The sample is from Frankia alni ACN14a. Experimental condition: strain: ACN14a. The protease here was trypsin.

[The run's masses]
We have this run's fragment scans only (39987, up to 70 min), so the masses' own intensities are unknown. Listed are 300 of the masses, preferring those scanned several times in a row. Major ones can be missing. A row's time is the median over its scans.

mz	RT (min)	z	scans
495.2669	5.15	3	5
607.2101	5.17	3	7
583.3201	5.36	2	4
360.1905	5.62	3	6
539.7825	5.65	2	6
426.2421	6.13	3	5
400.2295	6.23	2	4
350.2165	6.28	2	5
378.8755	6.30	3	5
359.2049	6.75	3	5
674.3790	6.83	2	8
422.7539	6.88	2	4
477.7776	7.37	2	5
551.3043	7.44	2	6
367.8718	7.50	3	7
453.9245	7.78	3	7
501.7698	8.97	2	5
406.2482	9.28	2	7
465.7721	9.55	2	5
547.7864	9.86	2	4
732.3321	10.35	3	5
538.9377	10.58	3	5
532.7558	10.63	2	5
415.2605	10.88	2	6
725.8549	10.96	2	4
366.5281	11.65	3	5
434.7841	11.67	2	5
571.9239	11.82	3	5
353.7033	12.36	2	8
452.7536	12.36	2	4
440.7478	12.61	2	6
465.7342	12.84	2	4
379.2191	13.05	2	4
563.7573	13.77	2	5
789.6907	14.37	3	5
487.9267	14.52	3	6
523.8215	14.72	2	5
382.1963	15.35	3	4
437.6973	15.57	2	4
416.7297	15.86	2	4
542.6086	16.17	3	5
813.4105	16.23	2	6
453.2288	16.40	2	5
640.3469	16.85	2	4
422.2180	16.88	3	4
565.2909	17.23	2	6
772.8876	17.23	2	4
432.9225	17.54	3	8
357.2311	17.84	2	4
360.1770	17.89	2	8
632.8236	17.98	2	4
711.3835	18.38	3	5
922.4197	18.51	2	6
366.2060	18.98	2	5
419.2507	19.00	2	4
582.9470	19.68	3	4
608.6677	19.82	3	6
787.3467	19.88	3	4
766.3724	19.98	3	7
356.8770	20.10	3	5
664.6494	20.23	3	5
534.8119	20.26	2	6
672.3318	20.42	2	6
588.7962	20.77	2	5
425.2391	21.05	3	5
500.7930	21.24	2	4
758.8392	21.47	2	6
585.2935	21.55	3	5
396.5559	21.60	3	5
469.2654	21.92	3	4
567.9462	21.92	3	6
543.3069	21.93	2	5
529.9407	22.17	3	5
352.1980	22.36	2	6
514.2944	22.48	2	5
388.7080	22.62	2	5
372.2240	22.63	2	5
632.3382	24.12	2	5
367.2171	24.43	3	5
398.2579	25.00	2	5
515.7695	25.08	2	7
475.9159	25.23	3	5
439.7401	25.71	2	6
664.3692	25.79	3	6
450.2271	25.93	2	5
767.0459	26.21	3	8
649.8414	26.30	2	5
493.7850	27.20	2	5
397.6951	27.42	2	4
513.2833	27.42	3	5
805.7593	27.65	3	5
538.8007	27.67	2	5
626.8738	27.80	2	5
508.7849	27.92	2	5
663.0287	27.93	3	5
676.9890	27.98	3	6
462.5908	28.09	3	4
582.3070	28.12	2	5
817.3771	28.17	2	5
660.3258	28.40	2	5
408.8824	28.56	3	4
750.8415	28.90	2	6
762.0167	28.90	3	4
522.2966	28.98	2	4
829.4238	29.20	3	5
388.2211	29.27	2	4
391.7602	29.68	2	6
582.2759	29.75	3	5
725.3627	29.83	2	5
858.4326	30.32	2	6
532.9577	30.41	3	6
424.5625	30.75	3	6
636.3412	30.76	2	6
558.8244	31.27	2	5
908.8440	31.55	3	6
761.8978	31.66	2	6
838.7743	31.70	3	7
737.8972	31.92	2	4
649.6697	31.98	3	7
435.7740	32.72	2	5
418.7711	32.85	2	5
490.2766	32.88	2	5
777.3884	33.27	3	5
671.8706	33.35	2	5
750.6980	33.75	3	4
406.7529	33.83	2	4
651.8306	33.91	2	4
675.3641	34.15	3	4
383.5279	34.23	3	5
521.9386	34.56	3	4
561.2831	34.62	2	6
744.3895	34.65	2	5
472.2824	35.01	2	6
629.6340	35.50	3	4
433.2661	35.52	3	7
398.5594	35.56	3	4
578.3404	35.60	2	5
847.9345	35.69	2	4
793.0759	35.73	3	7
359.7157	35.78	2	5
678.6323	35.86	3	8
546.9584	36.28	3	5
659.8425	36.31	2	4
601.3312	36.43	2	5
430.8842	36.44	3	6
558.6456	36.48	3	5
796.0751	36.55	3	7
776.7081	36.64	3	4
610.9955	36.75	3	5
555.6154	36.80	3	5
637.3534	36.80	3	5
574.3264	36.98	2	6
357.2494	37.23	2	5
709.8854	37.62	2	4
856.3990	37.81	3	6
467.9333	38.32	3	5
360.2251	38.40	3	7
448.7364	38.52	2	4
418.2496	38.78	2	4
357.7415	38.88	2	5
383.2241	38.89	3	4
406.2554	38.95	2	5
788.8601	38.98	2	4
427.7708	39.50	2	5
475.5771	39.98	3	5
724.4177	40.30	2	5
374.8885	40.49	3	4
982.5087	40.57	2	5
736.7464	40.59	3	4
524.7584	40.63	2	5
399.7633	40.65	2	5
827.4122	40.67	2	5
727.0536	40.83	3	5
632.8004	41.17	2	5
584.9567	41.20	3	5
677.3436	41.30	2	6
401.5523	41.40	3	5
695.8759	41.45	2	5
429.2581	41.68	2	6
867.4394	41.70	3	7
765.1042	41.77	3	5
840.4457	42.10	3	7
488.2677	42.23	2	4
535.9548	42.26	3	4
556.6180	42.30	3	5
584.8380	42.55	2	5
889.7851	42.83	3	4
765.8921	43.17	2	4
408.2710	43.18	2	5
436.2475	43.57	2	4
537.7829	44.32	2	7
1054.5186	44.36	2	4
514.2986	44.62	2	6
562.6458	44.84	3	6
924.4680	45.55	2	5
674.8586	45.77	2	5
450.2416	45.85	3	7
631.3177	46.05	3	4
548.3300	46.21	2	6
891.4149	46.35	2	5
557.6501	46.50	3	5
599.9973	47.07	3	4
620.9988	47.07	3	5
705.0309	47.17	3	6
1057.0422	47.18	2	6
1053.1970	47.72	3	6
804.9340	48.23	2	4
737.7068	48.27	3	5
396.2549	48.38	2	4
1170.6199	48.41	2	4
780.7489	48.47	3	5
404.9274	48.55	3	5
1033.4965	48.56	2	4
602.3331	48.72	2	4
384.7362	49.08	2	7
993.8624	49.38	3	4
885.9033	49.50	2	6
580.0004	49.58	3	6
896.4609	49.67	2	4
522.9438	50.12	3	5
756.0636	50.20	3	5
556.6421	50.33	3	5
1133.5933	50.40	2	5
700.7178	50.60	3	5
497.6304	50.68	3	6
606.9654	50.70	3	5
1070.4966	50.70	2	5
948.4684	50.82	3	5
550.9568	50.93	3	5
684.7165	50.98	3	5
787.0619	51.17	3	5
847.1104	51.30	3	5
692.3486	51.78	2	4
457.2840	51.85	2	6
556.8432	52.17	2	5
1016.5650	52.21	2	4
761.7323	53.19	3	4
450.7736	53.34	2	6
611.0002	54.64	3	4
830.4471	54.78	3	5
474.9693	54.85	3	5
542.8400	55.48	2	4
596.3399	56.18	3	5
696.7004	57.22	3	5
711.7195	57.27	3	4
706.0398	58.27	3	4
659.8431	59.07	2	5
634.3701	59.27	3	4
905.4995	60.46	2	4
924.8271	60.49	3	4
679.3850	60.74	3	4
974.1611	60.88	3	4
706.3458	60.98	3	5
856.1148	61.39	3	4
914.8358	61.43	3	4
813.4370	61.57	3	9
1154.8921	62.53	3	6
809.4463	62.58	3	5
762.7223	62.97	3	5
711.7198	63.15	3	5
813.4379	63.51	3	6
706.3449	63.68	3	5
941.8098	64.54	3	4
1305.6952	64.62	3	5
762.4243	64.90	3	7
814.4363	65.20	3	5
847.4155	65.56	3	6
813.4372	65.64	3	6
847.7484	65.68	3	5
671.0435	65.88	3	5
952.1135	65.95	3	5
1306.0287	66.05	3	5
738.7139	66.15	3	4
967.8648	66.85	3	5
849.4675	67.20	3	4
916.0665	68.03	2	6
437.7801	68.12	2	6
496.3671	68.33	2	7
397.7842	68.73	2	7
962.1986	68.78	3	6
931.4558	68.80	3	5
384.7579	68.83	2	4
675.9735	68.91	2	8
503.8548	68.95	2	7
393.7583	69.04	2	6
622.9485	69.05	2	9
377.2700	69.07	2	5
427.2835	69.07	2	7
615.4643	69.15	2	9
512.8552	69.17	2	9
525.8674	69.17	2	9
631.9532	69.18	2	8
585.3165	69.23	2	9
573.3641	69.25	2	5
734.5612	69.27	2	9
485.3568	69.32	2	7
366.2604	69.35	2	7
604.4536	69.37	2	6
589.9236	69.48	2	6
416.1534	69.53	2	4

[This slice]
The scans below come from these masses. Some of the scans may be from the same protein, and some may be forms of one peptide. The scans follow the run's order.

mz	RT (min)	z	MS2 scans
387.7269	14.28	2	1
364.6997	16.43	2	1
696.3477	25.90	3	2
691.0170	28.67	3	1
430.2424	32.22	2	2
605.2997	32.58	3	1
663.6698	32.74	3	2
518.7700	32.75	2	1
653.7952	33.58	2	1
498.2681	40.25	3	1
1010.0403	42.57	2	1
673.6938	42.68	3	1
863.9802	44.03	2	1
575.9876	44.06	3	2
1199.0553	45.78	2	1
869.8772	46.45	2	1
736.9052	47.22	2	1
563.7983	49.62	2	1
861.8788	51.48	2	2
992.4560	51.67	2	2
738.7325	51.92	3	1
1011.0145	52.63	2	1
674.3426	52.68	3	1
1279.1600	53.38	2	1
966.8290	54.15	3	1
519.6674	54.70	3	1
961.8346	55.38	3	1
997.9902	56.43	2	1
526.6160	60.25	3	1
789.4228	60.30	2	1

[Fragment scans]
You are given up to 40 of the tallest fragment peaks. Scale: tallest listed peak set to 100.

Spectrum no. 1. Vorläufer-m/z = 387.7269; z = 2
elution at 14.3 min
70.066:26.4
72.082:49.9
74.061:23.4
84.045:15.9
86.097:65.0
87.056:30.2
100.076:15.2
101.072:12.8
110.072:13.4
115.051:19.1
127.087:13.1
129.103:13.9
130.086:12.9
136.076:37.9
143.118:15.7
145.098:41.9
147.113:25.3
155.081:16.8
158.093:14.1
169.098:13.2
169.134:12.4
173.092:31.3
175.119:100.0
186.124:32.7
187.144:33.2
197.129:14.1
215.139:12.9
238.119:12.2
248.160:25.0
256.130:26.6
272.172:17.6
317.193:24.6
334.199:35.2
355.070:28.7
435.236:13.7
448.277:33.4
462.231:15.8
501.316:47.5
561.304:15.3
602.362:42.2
Rank 1: ATTLAAAR - 95%
From: Butyryl-CoA dehydrogenase (acd, Q0RM16)
Peak labels:
ion	m/z
Imm-T	74.061
Imm-L/I	86.097
a2	145.098
b2-H2O	155.081
y1-NH3	158.093
b2	173.092
y1	175.119
b3-H2O	256.130
y3	317.193
y5	501.316
y6	602.362

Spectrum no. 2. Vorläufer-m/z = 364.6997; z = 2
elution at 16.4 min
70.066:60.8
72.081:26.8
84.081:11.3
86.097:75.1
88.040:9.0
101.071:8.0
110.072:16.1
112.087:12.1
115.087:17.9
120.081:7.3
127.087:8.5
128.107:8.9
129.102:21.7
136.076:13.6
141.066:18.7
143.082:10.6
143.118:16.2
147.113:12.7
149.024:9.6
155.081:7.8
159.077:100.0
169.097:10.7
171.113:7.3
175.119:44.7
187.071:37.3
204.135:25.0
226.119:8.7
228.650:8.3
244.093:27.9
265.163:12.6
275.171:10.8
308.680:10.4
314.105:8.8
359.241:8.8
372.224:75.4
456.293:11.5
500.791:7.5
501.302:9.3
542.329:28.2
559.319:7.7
Rank 1: DAGLPAGK - 99%
From: Butyryl-CoA dehydrogenase (acd, Q0RM16)
Peak labels:
ion	m/z
Imm-P	70.066
Imm-K-NH3	84.081
Imm-L/I	86.097
a1	88.040
y1-H2O	129.102
internal-GL-CO	143.118
y1	147.113
a2	159.077
internal-PA	169.097
internal-GL	171.113
b2	187.071
y2	204.135
internal-PAG	226.119
b3	244.093
y3	275.171
y4	372.224
y6	542.329

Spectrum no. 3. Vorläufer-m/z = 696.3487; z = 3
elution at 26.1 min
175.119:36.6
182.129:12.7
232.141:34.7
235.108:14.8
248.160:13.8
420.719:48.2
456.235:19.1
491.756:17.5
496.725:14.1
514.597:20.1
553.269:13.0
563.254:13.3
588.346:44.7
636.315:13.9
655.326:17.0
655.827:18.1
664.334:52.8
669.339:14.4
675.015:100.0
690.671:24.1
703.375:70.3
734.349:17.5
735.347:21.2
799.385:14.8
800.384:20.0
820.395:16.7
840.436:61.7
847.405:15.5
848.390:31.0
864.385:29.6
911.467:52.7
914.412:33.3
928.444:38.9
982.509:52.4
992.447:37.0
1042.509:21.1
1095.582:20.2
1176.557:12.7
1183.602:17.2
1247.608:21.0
Rank 1: TRASM(ox)TAEQLAAHDATLQR - 99%
From: Short-chain dehydrogenase/reductase (FRAAL3241, Q0RKS0)
Peak labels:
ion	m/z
y1	175.119
y7^2	420.719
y8^2	456.235
y9^2	491.756
b9^2	496.725
b10^2	553.269
b5	563.254
y5	588.346
prec-CH4SO^3	675.015
prec-NH3^3	690.671
y6	703.375
b7	735.347
b8-CH4SO	800.384
y7	840.436
b8	864.385
y8	911.467
b9-CH4SO	928.444
y9	982.509
b9	992.447
y10	1095.582
b11	1176.557
b12-CH4SO	1183.602
b12	1247.608

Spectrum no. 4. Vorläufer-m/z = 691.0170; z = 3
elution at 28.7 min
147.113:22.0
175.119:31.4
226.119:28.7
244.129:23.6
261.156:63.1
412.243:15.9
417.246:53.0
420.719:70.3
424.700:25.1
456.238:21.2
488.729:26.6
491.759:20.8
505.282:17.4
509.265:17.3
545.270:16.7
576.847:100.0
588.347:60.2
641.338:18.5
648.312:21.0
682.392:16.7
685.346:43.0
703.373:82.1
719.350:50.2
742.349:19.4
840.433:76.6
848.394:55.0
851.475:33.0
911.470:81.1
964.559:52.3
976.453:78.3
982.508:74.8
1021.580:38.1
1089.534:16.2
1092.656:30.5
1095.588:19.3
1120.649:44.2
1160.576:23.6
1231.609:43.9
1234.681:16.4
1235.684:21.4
Against scan 3, this peptide measures about 16.00 Da lighter. Recurring here: scan 3's y6, y7, y7^2, y8, y8^2, y9, y9^2 and y10. Shifted by that mass, divided by the ion's charge: that scan's b7 to 719.350, b8 to 848.394, b9 to 976.453, b9^2 to 488.729, b10^2 to 545.270.
Rank 1: TRASMTAEQLAAHDATLQR - 99%
From: Short-chain dehydrogenase/reductase (FRAAL3241, Q0RKS0)
Peak labels:
ion	m/z
y1	175.119
y7^2	420.719
b8^2	424.700
y8^2	456.238
b9^2	488.729
y9^2	491.759
b10^2	545.270
y5	588.347
b6	648.312
prec-NH3^3	685.346
y6	703.373
b7	719.350
b14^2	742.349
y7	840.433
b8	848.394
y8	911.470
b9	976.453
y9	982.508
b10	1089.534
y10	1095.588
b11	1160.576
b12	1231.609

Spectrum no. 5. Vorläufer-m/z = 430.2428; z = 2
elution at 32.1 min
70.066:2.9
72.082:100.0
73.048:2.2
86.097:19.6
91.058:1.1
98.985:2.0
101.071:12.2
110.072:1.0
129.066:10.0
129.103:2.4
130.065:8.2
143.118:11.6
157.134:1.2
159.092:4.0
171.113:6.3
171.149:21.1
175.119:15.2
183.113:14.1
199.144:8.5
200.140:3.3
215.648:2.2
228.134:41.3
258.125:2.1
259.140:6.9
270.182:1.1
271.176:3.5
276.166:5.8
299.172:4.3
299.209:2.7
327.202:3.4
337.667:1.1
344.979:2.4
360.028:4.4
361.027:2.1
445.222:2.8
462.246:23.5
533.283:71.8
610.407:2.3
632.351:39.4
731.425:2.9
Rank 1: GAVVAWTR - 99%
From: Short-chain dehydrogenase/reductase (FRAAL3241, Q0RKS0)
Peak labels:
ion	m/z
Imm-V	72.082
a2	101.071
b2	129.066
internal-AV-CO	143.118
Imm-W	159.092
internal-AV	171.113
internal-VV-CO	171.149
y1	175.119
internal-VV	199.144
a3	200.140
b3	228.134
internal-AW	258.125
y2-NH3	259.140
internal-AVV	270.182
y2	276.166
a4	299.209
b4	327.202
y3-NH3	445.222
y3	462.246
y4	533.283
y5	632.351
y6	731.425

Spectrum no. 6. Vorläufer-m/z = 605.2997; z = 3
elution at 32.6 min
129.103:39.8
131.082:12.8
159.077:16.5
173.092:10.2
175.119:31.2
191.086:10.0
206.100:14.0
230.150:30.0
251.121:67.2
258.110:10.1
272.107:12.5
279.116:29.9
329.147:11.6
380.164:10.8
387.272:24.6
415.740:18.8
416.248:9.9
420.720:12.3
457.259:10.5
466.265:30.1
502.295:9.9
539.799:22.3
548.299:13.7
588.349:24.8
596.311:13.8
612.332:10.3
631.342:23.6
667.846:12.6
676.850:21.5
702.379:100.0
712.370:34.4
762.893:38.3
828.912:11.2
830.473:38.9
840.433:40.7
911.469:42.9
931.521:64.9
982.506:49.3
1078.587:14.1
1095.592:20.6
Relative to scan 4, the neutral mass is about 257.15 Da lighter. Recurring here: that scan's y1, y5, y7, y7^2, y8, y9 and y10.
Rank 1: ASMTAEQLAAHDATLQR - 99%
From: Short-chain dehydrogenase/reductase (FRAAL3241, Q0RKS0)
Peak labels:
ion	m/z
a2	131.082
b2	159.077
y1	175.119
b3-H2O	272.107
internal-AEQ	329.147
y7^2	420.720
y10^2	548.299
y5	588.349
y11^2	612.332
y12-H2O^2	667.846
y12^2	676.850
y13^2	712.370
y14^2	762.893
y7	840.433
y8	911.469
y9	982.506
y10	1095.592
Further peaks fit a co-eluting peptide: MFTKAEDVLR (2+), giving b2 279.116, b3 380.164, y3 387.272, y4 502.295, y5 631.342, y6 702.379, y7 830.473, y8 931.521, y9 1078.587

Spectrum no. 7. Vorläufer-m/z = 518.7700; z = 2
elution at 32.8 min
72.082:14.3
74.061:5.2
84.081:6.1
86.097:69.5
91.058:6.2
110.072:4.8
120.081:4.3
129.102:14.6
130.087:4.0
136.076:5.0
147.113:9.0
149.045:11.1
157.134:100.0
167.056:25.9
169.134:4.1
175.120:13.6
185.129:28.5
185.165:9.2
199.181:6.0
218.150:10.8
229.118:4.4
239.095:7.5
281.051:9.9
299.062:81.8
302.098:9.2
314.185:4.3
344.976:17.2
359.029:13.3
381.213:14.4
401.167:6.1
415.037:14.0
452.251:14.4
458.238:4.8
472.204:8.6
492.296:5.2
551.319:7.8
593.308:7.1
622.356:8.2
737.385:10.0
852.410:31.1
Rank 1: ALDDAVAYAK - 99%
From: Butyryl-CoA dehydrogenase (acd, Q0RM16)
Peak labels:
ion	m/z
Imm-V	72.082
Imm-K-NH3	84.081
Imm-L/I	86.097
y1-H2O	129.102
y1-NH3	130.087
Imm-Y	136.076
y1	147.113
a2	157.134
b2	185.129
y2	218.150
internal-LD	229.118
internal-DDA	302.098
y3	381.213
internal-DDAV	401.167
y4	452.251
y5	551.319
y6	622.356
y7	737.385
y8	852.410

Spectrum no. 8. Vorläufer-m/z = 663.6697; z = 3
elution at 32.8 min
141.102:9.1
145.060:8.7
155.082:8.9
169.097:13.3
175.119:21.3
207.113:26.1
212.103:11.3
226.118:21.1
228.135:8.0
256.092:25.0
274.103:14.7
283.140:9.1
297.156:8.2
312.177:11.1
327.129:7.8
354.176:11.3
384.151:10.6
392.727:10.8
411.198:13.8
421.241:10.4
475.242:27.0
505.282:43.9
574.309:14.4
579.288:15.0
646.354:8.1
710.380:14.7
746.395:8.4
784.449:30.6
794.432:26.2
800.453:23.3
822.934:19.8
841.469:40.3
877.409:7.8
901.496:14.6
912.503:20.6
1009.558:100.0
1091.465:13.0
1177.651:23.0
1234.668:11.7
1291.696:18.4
Rank 1: GSEAGPAGAGGPAPAGPLVYHR - 99%
From: Branched-chain amino acid aminotransferase (FRAAL4661, Q0RGT3)
Peak labels:
ion	m/z
internal-PA-CO	141.102
b2	145.060
internal-GP	155.082
internal-PA	169.097
y1	175.119
internal-GGP	212.103
internal-AGP	226.118
b3-H2O	256.092
b3	274.103
internal-GPAG	283.140
internal-AGPA	297.156
y2	312.177
b4-H2O	327.129
internal-PAGAG	354.176
b5-H2O	384.151
y6^2	392.727
internal-PAGAGG	411.198
y7^2	421.241
y3	475.242
y9^2	505.282
y4	574.309
y13^2	646.354
y15^2	710.380
y6	784.449
y17^2	794.432
y18^2	822.934
y7	841.469
y8	912.503
y9	1009.558
y11	1177.651
y12	1234.668
y13	1291.696

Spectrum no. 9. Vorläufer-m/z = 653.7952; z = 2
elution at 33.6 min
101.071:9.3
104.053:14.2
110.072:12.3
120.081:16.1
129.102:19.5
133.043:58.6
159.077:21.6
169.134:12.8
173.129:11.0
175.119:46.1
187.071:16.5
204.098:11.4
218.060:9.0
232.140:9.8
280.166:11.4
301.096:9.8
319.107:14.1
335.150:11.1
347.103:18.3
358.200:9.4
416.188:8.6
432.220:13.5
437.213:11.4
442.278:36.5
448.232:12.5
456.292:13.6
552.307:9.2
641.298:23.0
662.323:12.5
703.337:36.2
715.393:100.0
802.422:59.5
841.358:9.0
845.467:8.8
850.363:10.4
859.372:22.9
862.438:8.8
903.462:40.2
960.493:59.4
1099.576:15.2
Rank 1: DAC(cam)GTSPGLLC(cam)R - 99%
From: Mechanosensitive ion channel protein (FRAAL1849, Q0RPN1)
Peak labels:
ion	m/z
Imm-C(cam)	133.043
a2	159.077
y1	175.119
b2	187.071
internal-C(cam)G	218.060
a3	319.107
y2	335.150
b3	347.103
y6^2	358.200
y3	448.232
y6	715.393
y7	802.422
b9-H2O	841.358
y9	960.493

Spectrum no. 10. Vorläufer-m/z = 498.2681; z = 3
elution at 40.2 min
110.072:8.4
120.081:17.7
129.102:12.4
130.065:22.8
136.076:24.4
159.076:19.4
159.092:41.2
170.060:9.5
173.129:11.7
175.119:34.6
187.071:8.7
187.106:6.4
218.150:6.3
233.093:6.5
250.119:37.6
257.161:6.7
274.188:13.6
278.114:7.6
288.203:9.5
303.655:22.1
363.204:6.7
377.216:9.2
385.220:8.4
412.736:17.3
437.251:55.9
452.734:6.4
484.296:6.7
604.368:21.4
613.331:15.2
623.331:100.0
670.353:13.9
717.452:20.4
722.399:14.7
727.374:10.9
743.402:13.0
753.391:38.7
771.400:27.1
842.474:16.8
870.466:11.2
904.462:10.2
Rank 1: LRDVEGTVWYVR - 99%
From: Mechanosensitive ion channel protein (FRAAL1849, Q0RPN1)
Peak labels:
ion	m/z
Imm-Y	136.076
internal-GT	159.076
Imm-W	159.092
y1	175.119
internal-EG	187.071
y2-NH3	257.161
y2	274.188
y4-NH3^2	303.655
b3	385.220
y3	437.251
b5	613.331
y4	623.331
b6	670.353
y5	722.399
a7	743.402
b7-H2O	753.391
b7	771.400
a8	842.474
b8	870.466

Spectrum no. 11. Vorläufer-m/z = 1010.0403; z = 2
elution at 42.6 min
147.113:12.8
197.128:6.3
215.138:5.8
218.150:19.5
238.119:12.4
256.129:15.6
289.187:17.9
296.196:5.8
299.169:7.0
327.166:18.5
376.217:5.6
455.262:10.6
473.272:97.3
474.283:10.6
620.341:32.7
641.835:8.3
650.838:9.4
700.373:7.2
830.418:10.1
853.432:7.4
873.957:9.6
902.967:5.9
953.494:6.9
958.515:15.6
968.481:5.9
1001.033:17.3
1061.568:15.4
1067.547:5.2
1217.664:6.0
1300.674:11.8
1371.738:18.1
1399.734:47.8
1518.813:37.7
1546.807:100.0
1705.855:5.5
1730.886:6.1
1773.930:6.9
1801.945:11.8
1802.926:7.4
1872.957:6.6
Rank 1: LTVSSWQRPSSAVFPSAAK - 99%
From: Branched-chain amino acid aminotransferase (FRAAL4661, Q0RGT3)
Peak labels:
ion	m/z
y1	147.113
b2-H2O	197.128
b2	215.138
y2	218.150
internal-PSA-H2O	238.119
internal-PSA	256.129
y3	289.187
b3-H2O	296.196
internal-PSAA	327.166
y4	376.217
y5-H2O	455.262
y5	473.272
y6	620.341
b12-H2O^2	641.835
b12^2	650.838
b13^2	700.373
y16^2	853.432
y17^2	902.967
y18^2	953.494
b8	958.515
prec-H2O^2	1001.033
y11	1061.568
y12	1217.664
b12	1300.674
a13	1371.738
b13	1399.734
a14	1518.813
b14	1546.807
y16	1705.855
b16	1730.886
a17	1773.930
b17	1801.945
b18	1872.957

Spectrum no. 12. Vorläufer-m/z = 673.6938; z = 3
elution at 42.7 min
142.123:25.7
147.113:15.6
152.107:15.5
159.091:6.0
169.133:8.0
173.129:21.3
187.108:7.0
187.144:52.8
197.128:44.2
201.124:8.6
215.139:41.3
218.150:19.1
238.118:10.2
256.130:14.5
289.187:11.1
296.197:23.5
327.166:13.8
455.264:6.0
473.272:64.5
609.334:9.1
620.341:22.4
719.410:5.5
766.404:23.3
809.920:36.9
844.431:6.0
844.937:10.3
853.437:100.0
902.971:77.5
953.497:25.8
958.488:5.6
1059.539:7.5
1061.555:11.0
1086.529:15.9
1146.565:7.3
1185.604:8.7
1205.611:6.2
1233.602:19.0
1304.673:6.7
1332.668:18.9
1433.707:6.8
Same neutral mass as scan 11, at another charge and at about the same time. Recurring here: scan 11's y2, y3, y5, y6, y11, y16^2, y17^2 and y18^2.
Rank 1: LTVSSWQRPSSAVFPSAAK - 99%
From: Branched-chain amino acid aminotransferase (FRAAL4661, Q0RGT3)
Peak labels:
ion	m/z
y1	147.113
Imm-W	159.091
internal-VS	187.108
a2	187.144
b2-H2O	197.128
y2-NH3	201.124
b2	215.139
y2	218.150
internal-PSA-H2O	238.118
internal-PSA	256.130
y3	289.187
b3-H2O	296.197
internal-PSAA	327.166
y5-H2O	455.264
y5	473.272
y12^2	609.334
y6	620.341
y7	719.410
y14^2	766.404
y15^2	809.920
y16-H2O^2	844.431
y16-H2O^2+i	844.937
y16^2	853.437
y17^2	902.971
y18^2	953.497
y11	1061.555

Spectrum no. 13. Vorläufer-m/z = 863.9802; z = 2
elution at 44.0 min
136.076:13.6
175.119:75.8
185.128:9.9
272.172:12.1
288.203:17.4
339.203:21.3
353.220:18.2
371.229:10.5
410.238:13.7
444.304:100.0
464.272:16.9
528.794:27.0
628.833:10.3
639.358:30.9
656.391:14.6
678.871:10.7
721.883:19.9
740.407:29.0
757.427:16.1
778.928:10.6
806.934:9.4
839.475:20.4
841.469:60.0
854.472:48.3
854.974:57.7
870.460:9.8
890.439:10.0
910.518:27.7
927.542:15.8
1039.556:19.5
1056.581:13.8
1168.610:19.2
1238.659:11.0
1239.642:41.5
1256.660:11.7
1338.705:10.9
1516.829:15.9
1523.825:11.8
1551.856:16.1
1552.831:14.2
Rank 1: LGLSVAEEAVTPDRIR selected as M+1 - 99%
From: Branched-chain amino acid aminotransferase (FRAAL4661, Q0RGT3)
Peak labels:
ion	m/z
y1	175.119
y2	288.203
b4-H2O	353.220
b4	371.229
y3	444.304
y8^2	464.272
y9^2	528.794
y11^2	628.833
y5-NH3	639.358
y5	656.391
y13^2	721.883
y6-NH3	740.407
y6	757.427
y15^2	806.934
y7-NH3	839.475
prec-H2O^2	854.472
prec-NH3^2	854.974
b9	870.460
y8-NH3	910.518
y8	927.542
y9-NH3	1039.556
y9	1056.581
y11-H2O	1238.659
y11-NH3	1239.642
y11	1256.660
y12-NH3	1338.705

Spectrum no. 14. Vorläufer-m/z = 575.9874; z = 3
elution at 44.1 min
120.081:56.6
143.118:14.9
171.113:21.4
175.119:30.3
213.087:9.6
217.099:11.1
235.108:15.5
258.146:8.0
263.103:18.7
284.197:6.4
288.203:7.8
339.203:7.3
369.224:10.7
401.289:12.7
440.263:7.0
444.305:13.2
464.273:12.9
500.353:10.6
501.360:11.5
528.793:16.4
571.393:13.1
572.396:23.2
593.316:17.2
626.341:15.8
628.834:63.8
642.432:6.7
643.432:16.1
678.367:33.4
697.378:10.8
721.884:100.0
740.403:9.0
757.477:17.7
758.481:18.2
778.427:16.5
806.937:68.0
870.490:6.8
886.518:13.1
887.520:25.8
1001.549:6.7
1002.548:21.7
Rank 1: LGLSVAEEAVTPDRIR - 99%
From: Branched-chain amino acid aminotransferase (FRAAL4661, Q0RGT3)
Peak labels:
ion	m/z
a2	143.118
b2	171.113
y1	175.119
internal-PD	213.087
internal-GLS	258.146
b3	284.197
y2	288.203
y3	444.305
y8^2	464.273
y9^2	528.793
y10^2	593.316
y11^2	628.834
y12^2	678.367
y13^2	721.884
y6-NH3	740.403
y14^2	778.427
y15^2	806.937

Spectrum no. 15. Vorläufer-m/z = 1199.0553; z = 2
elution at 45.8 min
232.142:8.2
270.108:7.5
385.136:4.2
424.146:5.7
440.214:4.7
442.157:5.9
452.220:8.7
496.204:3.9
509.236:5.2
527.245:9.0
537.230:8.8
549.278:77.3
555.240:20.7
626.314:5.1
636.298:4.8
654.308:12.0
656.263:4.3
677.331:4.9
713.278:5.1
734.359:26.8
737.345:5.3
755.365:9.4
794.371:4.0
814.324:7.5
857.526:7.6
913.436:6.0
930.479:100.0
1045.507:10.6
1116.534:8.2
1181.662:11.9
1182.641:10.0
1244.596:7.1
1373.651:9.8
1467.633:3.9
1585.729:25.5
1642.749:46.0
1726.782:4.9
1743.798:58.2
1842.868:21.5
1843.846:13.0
Rank 1: DGPDGLVTGPDEQADPVGQPGYGR - 99%
From: Branched-chain amino acid aminotransferase (FRAAL4661, Q0RGT3)
Peak labels:
ion	m/z
y2	232.142
b3	270.108
b4	385.136
b5-H2O	424.146
b5	442.157
y4	452.220
a6	527.245
b6-H2O	537.230
y5	549.278
b6	555.240
a7	626.314
b7-H2O	636.298
b7	654.308
y6	677.331
y7	734.359
b8-H2O	737.345
b8	755.365
b9-H2O	794.371
y9	930.479
y10	1045.507
y11	1116.534
y12	1244.596
y13	1373.651
b15	1467.633
y15	1585.729
y16	1642.749
y17-NH3	1726.782
y17	1743.798
y18	1842.868

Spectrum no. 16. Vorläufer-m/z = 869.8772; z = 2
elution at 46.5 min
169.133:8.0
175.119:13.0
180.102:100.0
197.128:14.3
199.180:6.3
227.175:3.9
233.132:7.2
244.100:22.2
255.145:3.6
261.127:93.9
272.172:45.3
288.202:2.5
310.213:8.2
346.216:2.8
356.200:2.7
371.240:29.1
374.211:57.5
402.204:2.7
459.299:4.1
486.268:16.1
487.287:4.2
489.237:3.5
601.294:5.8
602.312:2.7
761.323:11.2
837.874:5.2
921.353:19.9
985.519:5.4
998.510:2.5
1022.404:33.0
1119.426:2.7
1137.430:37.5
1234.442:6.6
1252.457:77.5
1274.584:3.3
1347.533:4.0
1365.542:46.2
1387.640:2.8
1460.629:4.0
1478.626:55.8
Rank 1: LM(ox)LLDDTC(cam)C(cam)DDVPR - 99%
From: Branched-chain amino acid aminotransferase (FRAAL4661, Q0RGT3)
Peak labels:
ion	m/z
y1	175.119
b2-CH4SO	197.128
internal-LL-CO	199.180
internal-LL	227.175
a2	233.132
y2-NH3	255.145
b2	261.127
y2	272.172
b3-CH4SO	310.213
a3	346.216
b3-H2O	356.200
y3	371.240
b3	374.211
y4	486.268
internal-M(ox)LLD	489.237
y5	601.294
y6	761.323
prec-CH4SO^2	837.874
y7	921.353
y8	1022.404
y9-H2O	1119.426
y9	1137.430
y10-H2O	1234.442
y10	1252.457
y11-H2O	1347.533
y11	1365.542
y12	1478.626

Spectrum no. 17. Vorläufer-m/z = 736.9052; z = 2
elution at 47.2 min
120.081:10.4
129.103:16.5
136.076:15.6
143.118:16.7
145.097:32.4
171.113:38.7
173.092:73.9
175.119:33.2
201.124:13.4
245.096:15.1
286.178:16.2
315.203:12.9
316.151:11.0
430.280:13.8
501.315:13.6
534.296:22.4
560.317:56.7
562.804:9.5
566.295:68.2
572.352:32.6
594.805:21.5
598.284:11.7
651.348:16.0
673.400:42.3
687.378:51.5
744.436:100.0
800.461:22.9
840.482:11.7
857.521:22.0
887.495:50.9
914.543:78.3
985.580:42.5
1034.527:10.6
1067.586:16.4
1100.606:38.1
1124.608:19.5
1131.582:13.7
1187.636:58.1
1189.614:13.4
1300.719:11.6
Rank 1: TALSDAGIALGTVQR - 99%
From: Mechanosensitive ion channel protein (FRAAL1849, Q0RPN1)
Peak labels:
ion	m/z
internal-GI-CO	143.118
a2	145.097
internal-GI	171.113
b2	173.092
y1	175.119
internal-LS	201.124
b3	286.178
internal-LSD	316.151
y5	560.317
b7-H2O	598.284
y6	673.400
y7	744.436
y8	857.521
y9	914.543
y10	985.580
y11	1100.606
y12	1187.636
y13	1300.719

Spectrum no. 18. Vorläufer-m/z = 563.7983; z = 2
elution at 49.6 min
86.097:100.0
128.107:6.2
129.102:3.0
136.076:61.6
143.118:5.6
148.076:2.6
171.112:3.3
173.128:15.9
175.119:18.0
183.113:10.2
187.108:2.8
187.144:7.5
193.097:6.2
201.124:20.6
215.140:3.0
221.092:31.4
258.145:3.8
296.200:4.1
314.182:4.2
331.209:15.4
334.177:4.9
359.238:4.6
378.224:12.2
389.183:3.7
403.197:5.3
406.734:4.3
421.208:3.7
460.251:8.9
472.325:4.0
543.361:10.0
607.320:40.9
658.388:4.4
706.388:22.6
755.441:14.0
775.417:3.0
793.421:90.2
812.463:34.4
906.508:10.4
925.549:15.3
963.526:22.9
Rank 1: YGISVFEGVR - 99%
From: Branched-chain amino acid aminotransferase (FRAAL4661, Q0RGT3)
Peak labels:
ion	m/z
Imm-L/I	86.097
Imm-Y	136.076
internal-GI-CO	143.118
internal-GI	171.112
y1	175.119
internal-SV	187.108
a2	193.097
b2	221.092
internal-GIS	258.145
y3-NH3	314.182
y3	331.209
b3	334.177
b4-H2O	403.197
b4	421.208
y4	460.251
y5	607.320
y6	706.388
y7-H2O	775.417
y7	793.421
y8	906.508
y9	963.526
Further peaks fit a co-eluting peptide: VTLGPDALALR (2+), giving b2 201.124, y3 359.238, y4 472.325, y5 543.361, y6 658.388, y7 755.441, y8 812.463, y9 925.549

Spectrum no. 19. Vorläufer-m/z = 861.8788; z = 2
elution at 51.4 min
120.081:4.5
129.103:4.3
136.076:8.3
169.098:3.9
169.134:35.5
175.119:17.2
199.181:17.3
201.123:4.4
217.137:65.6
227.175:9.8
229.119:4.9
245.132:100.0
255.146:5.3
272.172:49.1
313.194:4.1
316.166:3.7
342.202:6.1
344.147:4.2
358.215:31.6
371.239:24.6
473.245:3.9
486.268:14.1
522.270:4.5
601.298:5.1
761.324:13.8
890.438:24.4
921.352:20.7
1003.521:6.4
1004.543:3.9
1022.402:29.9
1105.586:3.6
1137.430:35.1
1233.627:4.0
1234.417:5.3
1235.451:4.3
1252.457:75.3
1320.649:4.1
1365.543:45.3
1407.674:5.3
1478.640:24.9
Against scan 16, the neutral mass is about 16.00 Da lighter. Recurring here: that scan's y4, y5, y6, y7, y8, y9, y10 and y11. Shifted by that mass: scan 16's b2 to 245.132, b3 to 358.215.
Rank 1: LMLLDDTC(cam)C(cam)DDVPR - 99%
From: Branched-chain amino acid aminotransferase (FRAAL4661, Q0RGT3)
Peak labels:
ion	m/z
y1	175.119
internal-LL-CO	199.181
internal-LD-CO	201.123
a2	217.137
internal-LL	227.175
internal-LD	229.119
b2	245.132
y2-NH3	255.146
y2	272.172
internal-LLD	342.202
internal-LDD	344.147
b3	358.215
y3	371.239
internal-MLLD	473.245
y4	486.268
y5	601.298
y6	761.324
y7	921.352
y8	1022.402
y9	1137.430
y10	1252.457
y11	1365.543

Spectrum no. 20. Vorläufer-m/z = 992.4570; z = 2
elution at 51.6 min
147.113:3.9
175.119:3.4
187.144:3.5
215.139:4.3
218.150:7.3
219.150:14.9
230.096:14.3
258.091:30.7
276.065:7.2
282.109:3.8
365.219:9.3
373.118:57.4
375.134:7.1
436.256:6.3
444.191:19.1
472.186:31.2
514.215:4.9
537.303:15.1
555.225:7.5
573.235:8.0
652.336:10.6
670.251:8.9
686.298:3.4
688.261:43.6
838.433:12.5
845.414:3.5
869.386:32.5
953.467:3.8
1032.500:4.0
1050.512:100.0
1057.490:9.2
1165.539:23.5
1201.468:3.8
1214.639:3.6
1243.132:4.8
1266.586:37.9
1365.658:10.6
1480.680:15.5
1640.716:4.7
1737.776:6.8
Rank 1: FVPC(cam)DVTDPDSVDTAFAK - 99%
From: Short-chain dehydrogenase/reductase (FRAAL3241, Q0RKS0)
Peak labels:
ion	m/z
y1	147.113
y2	218.150
a2	219.150
internal-PC(cam)-CO	230.096
internal-PC(cam)	258.091
internal-C(cam)D	276.065
y3	365.219
internal-PC(cam)D	373.118
internal-C(cam)DV	375.134
y4	436.256
internal-VPC(cam)D	472.186
internal-PDSVD	514.215
y5	537.303
internal-PC(cam)DVT	573.235
y6	652.336
internal-PC(cam)DVTD	688.261
y8	838.433
y16^2	869.386
y9	953.467
y10-H2O	1032.500
y10	1050.512
y11	1165.539
y12	1266.586
y13	1365.658
y14	1480.680
y15	1640.716
y16	1737.776

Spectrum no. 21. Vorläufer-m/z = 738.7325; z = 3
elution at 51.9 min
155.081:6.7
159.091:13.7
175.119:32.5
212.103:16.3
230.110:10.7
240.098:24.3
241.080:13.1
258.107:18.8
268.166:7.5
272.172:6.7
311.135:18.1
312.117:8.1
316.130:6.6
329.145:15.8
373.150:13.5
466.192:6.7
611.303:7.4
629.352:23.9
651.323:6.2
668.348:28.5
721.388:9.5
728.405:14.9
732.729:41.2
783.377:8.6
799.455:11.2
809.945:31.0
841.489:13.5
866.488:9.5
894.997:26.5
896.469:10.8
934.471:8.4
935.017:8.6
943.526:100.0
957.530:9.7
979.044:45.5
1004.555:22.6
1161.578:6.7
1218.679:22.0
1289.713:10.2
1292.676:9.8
Rank 1: QEAPGLGLRPWLLDQHLDR - 99%
From: Branched-chain amino acid aminotransferase (FRAAL4661, Q0RGT3)
Peak labels:
ion	m/z
internal-PG	155.081
Imm-W	159.091
y1	175.119
b2-H2O	240.098
b2-NH3	241.080
b2	258.107
internal-PGL	268.166
b3-H2O	311.135
b3-NH3	312.117
b3	329.145
b5-NH3	466.192
y16^3	629.352
y5-NH3	651.323
y5	668.348
prec-H2O^3	732.729
y6	783.377
y13^2	809.945
y14^2	866.488
y15^2	894.997
y16-NH3^2	935.017
y16^2	943.526
y17^2	979.044
y10	1292.676

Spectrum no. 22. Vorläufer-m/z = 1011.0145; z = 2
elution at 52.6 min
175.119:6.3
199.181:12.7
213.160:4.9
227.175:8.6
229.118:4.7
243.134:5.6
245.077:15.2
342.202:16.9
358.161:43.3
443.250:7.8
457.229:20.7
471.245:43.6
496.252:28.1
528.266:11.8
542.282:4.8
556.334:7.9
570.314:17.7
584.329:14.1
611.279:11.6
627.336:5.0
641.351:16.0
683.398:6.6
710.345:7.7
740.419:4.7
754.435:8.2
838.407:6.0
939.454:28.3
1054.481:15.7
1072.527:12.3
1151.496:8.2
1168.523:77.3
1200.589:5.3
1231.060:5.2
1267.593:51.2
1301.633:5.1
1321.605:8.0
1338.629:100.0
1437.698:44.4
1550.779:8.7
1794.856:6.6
Rank 1: IIDELVAVNDTQVDSYAR - 99%
From: Branched-chain amino acid aminotransferase (FRAAL4661, Q0RGT3)
Peak labels:
ion	m/z
y1	175.119
a2	199.181
internal-LV	213.160
b2	227.175
internal-ID	229.118
internal-EL	243.134
internal-DE	245.077
b3	342.202
internal-IDE	358.161
a4	443.250
internal-DELV	457.229
b4	471.245
y4	496.252
a5	556.334
b5	584.329
y5	611.279
b6	683.398
y6	710.345
b7	754.435
y7	838.407
y8	939.454
y9	1054.481
y10-NH3	1151.496
y10	1168.523
y11	1267.593
y12-NH3	1321.605
y12	1338.629
y13	1437.698
y14	1550.779
y16	1794.856

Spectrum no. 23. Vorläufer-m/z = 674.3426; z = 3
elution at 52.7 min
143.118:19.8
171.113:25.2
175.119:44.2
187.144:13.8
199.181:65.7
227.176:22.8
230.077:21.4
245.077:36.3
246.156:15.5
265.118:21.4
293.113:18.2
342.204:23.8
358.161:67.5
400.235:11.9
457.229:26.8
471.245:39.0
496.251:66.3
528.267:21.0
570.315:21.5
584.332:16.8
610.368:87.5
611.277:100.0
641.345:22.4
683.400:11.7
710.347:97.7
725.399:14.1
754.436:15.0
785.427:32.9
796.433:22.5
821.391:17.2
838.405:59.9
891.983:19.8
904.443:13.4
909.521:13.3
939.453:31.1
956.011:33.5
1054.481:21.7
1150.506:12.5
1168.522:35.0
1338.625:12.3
The same neutral mass as scan 22, in a different charge state and at about the same time. Recurring here: scan 22's y4, y5, y6, y7, y8, y9, y10 and y12.
Rank 1: IIDELVAVNDTQVDSYAR - 99%
From: Branched-chain amino acid aminotransferase (FRAAL4661, Q0RGT3)
Peak labels:
ion	m/z
internal-VA-CO	143.118
internal-VA	171.113
y1	175.119
a2	199.181
b2	227.176
internal-ND	230.077
internal-DE	245.077
y2	246.156
b3	342.204
internal-IDE	358.161
internal-DELV	457.229
b4	471.245
y4	496.251
b5	584.332
y5	611.277
b6	683.400
y6	710.347
b7	754.436
y7	838.405
y8	939.453
y9	1054.481
y10-H2O	1150.506
y10	1168.522
y12	1338.625

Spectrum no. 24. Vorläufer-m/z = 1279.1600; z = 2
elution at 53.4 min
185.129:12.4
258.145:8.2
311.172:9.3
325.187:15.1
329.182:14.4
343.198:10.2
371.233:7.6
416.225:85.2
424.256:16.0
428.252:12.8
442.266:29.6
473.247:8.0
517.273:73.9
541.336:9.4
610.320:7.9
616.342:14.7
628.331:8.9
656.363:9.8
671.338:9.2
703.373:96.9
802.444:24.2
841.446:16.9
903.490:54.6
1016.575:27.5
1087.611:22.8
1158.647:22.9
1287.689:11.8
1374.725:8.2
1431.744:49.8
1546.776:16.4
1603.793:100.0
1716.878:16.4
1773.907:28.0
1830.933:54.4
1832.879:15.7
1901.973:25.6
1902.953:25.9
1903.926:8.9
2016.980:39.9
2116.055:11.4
Rank 1: IAVSAVDAGGIGDGSEAALTVSVTPSGR - 99%
From: Branched-chain amino acid aminotransferase (FRAAL4661, Q0RGT3)
Peak labels:
ion	m/z
b2	185.129
internal-AVS	258.145
internal-AVSA	329.182
b4	371.233
y4	416.225
b5-H2O	424.256
b5	442.266
y5	517.273
b6	541.336
y6	616.342
b7	656.363
y7	703.373
y8	802.444
b10	841.446
y9	903.490
y10	1016.575
y11	1087.611
y12	1158.647
y13	1287.689
y14	1374.725
y15	1431.744
y16	1546.776
y17	1603.793
y18	1716.878
y19	1773.907
y20	1830.933
y21	1901.973
y22	2016.980
y23	2116.055

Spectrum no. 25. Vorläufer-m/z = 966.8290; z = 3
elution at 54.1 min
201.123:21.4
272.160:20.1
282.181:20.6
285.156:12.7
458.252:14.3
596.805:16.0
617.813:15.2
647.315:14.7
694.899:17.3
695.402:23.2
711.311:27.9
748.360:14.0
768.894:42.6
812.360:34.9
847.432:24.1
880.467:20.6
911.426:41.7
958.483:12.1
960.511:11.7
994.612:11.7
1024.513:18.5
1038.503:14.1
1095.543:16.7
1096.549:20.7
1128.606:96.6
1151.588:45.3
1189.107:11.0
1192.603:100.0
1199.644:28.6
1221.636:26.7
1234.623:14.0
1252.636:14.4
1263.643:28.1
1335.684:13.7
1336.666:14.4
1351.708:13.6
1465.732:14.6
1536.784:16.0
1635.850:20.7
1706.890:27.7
Rank 1: TVAVEWASHGITVNAVAPAIVTPM(ox)YER - 99%
From: Short-chain dehydrogenase/reductase (FRAAL3241, Q0RKS0)
Peak labels:
ion	m/z
b2	201.123
b3	272.160
internal-PAI	282.181
internal-VNA	285.156
y10^2	596.805
b12-H2O^2	617.813
y5-CH4SO	647.315
y5	711.311
y6-CH4SO	748.360
b15^2	768.894
y6	812.360
y7-CH4SO	847.432
y7	911.426
y8-CH4SO	960.511
y8	1024.513
b10	1038.503
y9	1095.543
y9+i	1096.549
y10-CH4SO	1128.606
b11	1151.588
y10	1192.603
y11-CH4SO	1199.644
b12-H2O	1234.623
b12	1252.636
y11	1263.643
b13	1351.708
b14	1465.732
b15	1536.784
b16	1635.850
b17	1706.890

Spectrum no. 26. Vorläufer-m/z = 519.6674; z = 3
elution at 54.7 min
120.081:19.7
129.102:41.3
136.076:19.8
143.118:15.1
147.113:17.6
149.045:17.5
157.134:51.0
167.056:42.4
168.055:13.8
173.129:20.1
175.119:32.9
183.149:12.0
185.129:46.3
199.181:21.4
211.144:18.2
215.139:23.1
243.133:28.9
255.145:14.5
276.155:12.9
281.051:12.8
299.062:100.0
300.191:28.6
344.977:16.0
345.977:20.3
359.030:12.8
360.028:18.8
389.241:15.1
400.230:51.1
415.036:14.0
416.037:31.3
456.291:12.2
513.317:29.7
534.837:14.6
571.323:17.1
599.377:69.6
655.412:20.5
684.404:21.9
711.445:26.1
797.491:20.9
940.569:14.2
Rank 1: no peptide assigned

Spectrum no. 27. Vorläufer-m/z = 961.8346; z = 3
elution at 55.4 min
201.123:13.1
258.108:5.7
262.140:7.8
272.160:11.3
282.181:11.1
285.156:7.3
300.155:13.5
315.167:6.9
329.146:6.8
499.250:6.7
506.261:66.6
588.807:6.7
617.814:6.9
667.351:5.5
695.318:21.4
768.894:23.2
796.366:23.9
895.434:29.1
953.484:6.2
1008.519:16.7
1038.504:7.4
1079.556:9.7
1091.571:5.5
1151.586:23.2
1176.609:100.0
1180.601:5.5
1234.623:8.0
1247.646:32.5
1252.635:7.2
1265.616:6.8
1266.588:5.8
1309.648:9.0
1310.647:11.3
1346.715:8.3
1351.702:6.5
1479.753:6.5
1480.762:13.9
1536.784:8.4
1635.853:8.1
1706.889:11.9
Rank 1: TVAVEWASHGITVNAVAPAIVTPMYER selected as M+1 - 99%
From: Short-chain dehydrogenase/reductase (FRAAL3241, Q0RKS0)
Peak labels:
ion	m/z
b2	201.123
b3	272.160
internal-PAI	282.181
internal-VNA	285.156
internal-AVE	300.155
internal-TVN	315.167
y10^2	588.807
b12-H2O^2	617.814
b13-H2O^2	667.351
y5	695.318
b15^2	768.894
y6	796.366
y7	895.434
y8	1008.519
b10	1038.504
y9	1079.556
b11	1151.586
y10	1176.609
b12-H2O	1234.623
y11	1247.646
b12	1252.635
y12	1346.715
b13	1351.702
b15	1536.784
b16	1635.853
b17	1706.889

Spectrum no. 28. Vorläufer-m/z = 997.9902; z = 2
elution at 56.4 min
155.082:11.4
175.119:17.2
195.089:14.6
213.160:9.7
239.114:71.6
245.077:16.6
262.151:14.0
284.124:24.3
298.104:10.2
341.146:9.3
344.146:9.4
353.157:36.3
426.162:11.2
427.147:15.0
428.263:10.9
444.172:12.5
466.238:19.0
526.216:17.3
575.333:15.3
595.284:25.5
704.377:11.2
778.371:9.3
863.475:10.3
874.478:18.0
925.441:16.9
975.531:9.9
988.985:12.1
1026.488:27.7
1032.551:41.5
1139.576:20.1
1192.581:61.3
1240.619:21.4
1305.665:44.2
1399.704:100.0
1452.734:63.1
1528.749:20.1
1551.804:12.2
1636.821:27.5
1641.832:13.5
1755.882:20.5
Rank 1: QADEVFLC(cam)GTGIEFGPVR - 99%
From: Branched-chain amino acid aminotransferase (FRAAL4661, Q0RGT3)
Peak labels:
ion	m/z
internal-GP	155.082
y1	175.119
internal-DE	245.077
b3-NH3	298.104
internal-DEV	344.146
b4-H2O	426.162
b4-NH3	427.147
y4	428.263
b4	444.172
b5-NH3	526.216
y5	575.333
y6	704.377
y8	874.478
y17-NH3^2	925.441
y9	975.531
prec-H2O^2	988.985
y10	1032.551
y11	1192.581
y12	1305.665
y13	1452.734
y14	1551.804

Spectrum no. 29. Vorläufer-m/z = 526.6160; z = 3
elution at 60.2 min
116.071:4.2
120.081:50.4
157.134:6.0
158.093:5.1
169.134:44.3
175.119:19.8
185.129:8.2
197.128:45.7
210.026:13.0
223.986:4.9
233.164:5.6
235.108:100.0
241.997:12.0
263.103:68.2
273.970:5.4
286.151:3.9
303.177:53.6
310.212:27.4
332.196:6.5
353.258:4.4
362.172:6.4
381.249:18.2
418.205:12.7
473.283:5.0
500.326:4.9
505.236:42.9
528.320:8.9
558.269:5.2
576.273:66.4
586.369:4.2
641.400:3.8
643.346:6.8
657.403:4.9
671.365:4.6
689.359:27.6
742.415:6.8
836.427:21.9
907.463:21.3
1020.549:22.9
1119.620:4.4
Rank 1: DFVPVLAFLASDGAR - 99%
From: Short-chain dehydrogenase/reductase (FRAAL3241, Q0RKS0)
Peak labels:
ion	m/z
Imm-F	120.081
internal-LA-CO	157.134
y1-NH3	158.093
internal-VP-CO	169.134
y1	175.119
internal-LA	185.129
internal-VP	197.128
a2	235.108
b2	263.103
y3-NH3	286.151
y3	303.177
internal-PVL	310.212
internal-LAF	332.196
b3	362.172
internal-PVLA	381.249
y4	418.205
y5	505.236
internal-PVLAF	528.320
y6-H2O	558.269
y6	576.273
internal-PVLAFL	641.400
y7	689.359
b7	742.415
y8	836.427
y9	907.463
y10	1020.549
y11	1119.620

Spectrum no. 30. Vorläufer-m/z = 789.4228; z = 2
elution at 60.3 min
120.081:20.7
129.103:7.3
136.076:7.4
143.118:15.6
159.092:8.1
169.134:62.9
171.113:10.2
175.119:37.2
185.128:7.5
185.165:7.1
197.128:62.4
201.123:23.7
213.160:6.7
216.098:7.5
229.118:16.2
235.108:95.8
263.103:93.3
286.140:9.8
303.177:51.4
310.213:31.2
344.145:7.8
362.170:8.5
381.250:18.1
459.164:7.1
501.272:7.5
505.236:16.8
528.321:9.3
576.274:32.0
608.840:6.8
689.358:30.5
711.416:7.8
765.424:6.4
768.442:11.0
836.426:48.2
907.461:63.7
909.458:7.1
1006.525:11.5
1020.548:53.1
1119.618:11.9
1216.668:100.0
Same neutral mass as scan 29, in a different charge state and at about the same time. Recurring here: that scan's y3, y5, y6, y7, y8, y9, y10 and y11.
Rank 1: DFVPVLAFLASDGAR - 99%
From: Short-chain dehydrogenase/reductase (FRAAL3241, Q0RKS0)
Peak labels:
ion	m/z
Imm-F	120.081
internal-VP-CO	169.134
y1	175.119
internal-LA	185.128
internal-VL-CO	185.165
internal-VP	197.128
internal-VL	213.160
a2	235.108
b2	263.103
y3	303.177
internal-PVL	310.213
b3	362.170
internal-PVLA	381.250
y5	505.236
internal-PVLAF	528.321
y6	576.274
y12^2	608.840
y7	689.358
y8	836.426
y9	907.461
y10	1020.548
y11	1119.618
y12	1216.668

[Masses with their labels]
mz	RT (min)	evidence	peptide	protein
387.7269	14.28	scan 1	ATTLAAAR	acd
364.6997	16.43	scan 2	DAGLPAGK	acd
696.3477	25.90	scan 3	TRASM(ox)TAEQLAAHDATLQR	Short-chain dehydrogenase/reductase (Q0RKS0)
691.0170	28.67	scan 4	TRASMTAEQLAAHDATLQR	Short-chain dehydrogenase/reductase (Q0RKS0)
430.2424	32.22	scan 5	GAVVAWTR	Short-chain dehydrogenase/reductase (Q0RKS0)
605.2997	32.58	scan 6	ASMTAEQLAAHDATLQR	Short-chain dehydrogenase/reductase (Q0RKS0)
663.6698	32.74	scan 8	GSEAGPAGAGGPAPAGPLVYHR	Branched-chain amino acid aminotransferase (Q0RGT3)
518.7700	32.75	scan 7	ALDDAVAYAK	acd
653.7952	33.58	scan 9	DAC(cam)GTSPGLLC(cam)R	Mechanosensitive ion channel protein (Q0RPN1)
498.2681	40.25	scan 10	LRDVEGTVWYVR	Mechanosensitive ion channel protein (Q0RPN1)
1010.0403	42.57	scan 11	LTVSSWQRPSSAVFPSAAK	Branched-chain amino acid aminotransferase (Q0RGT3)
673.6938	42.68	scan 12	LTVSSWQRPSSAVFPSAAK	Branched-chain amino acid aminotransferase (Q0RGT3)
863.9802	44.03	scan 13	LGLSVAEEAVTPDRIR selected as M+1	Branched-chain amino acid aminotransferase (Q0RGT3)
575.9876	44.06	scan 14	LGLSVAEEAVTPDRIR	Branched-chain amino acid aminotransferase (Q0RGT3)
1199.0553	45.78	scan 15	DGPDGLVTGPDEQADPVGQPGYGR	Branched-chain amino acid aminotransferase (Q0RGT3)
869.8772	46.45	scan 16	LM(ox)LLDDTC(cam)C(cam)DDVPR	Branched-chain amino acid aminotransferase (Q0RGT3)
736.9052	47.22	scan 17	TALSDAGIALGTVQR	Mechanosensitive ion channel protein (Q0RPN1)
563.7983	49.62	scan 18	YGISVFEGVR	Branched-chain amino acid aminotransferase (Q0RGT3)
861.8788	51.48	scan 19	LMLLDDTC(cam)C(cam)DDVPR	Branched-chain amino acid aminotransferase (Q0RGT3)
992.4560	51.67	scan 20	FVPC(cam)DVTDPDSVDTAFAK	Short-chain dehydrogenase/reductase (Q0RKS0)
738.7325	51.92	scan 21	QEAPGLGLRPWLLDQHLDR	Branched-chain amino acid aminotransferase (Q0RGT3)
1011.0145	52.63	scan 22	IIDELVAVNDTQVDSYAR	Branched-chain amino acid aminotransferase (Q0RGT3)
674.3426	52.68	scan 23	IIDELVAVNDTQVDSYAR	Branched-chain amino acid aminotransferase (Q0RGT3)
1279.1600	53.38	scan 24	IAVSAVDAGGIGDGSEAALTVSVTPSGR	Branched-chain amino acid aminotransferase (Q0RGT3)
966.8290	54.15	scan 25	TVAVEWASHGITVNAVAPAIVTPM(ox)YER	Short-chain dehydrogenase/reductase (Q0RKS0)
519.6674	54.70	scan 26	unknown	-
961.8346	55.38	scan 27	TVAVEWASHGITVNAVAPAIVTPMYER selected as M+1	Short-chain dehydrogenase/reductase (Q0RKS0)
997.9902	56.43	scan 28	QADEVFLC(cam)GTGIEFGPVR	Branched-chain amino acid aminotransferase (Q0RGT3)
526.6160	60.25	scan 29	DFVPVLAFLASDGAR	Short-chain dehydrogenase/reductase (Q0RKS0)
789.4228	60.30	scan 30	DFVPVLAFLASDGAR	Short-chain dehydrogenase/reductase (Q0RKS0)

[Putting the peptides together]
- Scans 1, 2 and 7: 3 peptides of Butyryl-CoA dehydrogenase (acd, Q0RM16). These scans cover residues 259-268, 299-306 and 309-316 of its 382 residues.
- Scans 3, 4, 5, 6, 20, 25, 27, 29 and 30: 6 peptides of Short-chain dehydrogenase/reductase (FRAAL3241, Q0RKS0). These scans cover residues 56-73, 156-209 and 223-237 of its 254 residues.
- Scans 8, 11, 12, 13, 14, 15, 16, 18, 19, 21, 22, 23, 24 and 28: 10 peptides of Branched-chain amino acid aminotransferase (FRAAL4661, Q0RGT3). These scans cover residues 2-23, 43-52, 56-74, 81-140, 152-170, 243-276 and 318-341 of its 342 residues.
- Scans 9, 10 and 17: 3 peptides of Mechanosensitive ion channel protein (FRAAL1849, Q0RPN1). These scans cover residues 70-81, 259-270 and 366-380 of its 430 residues.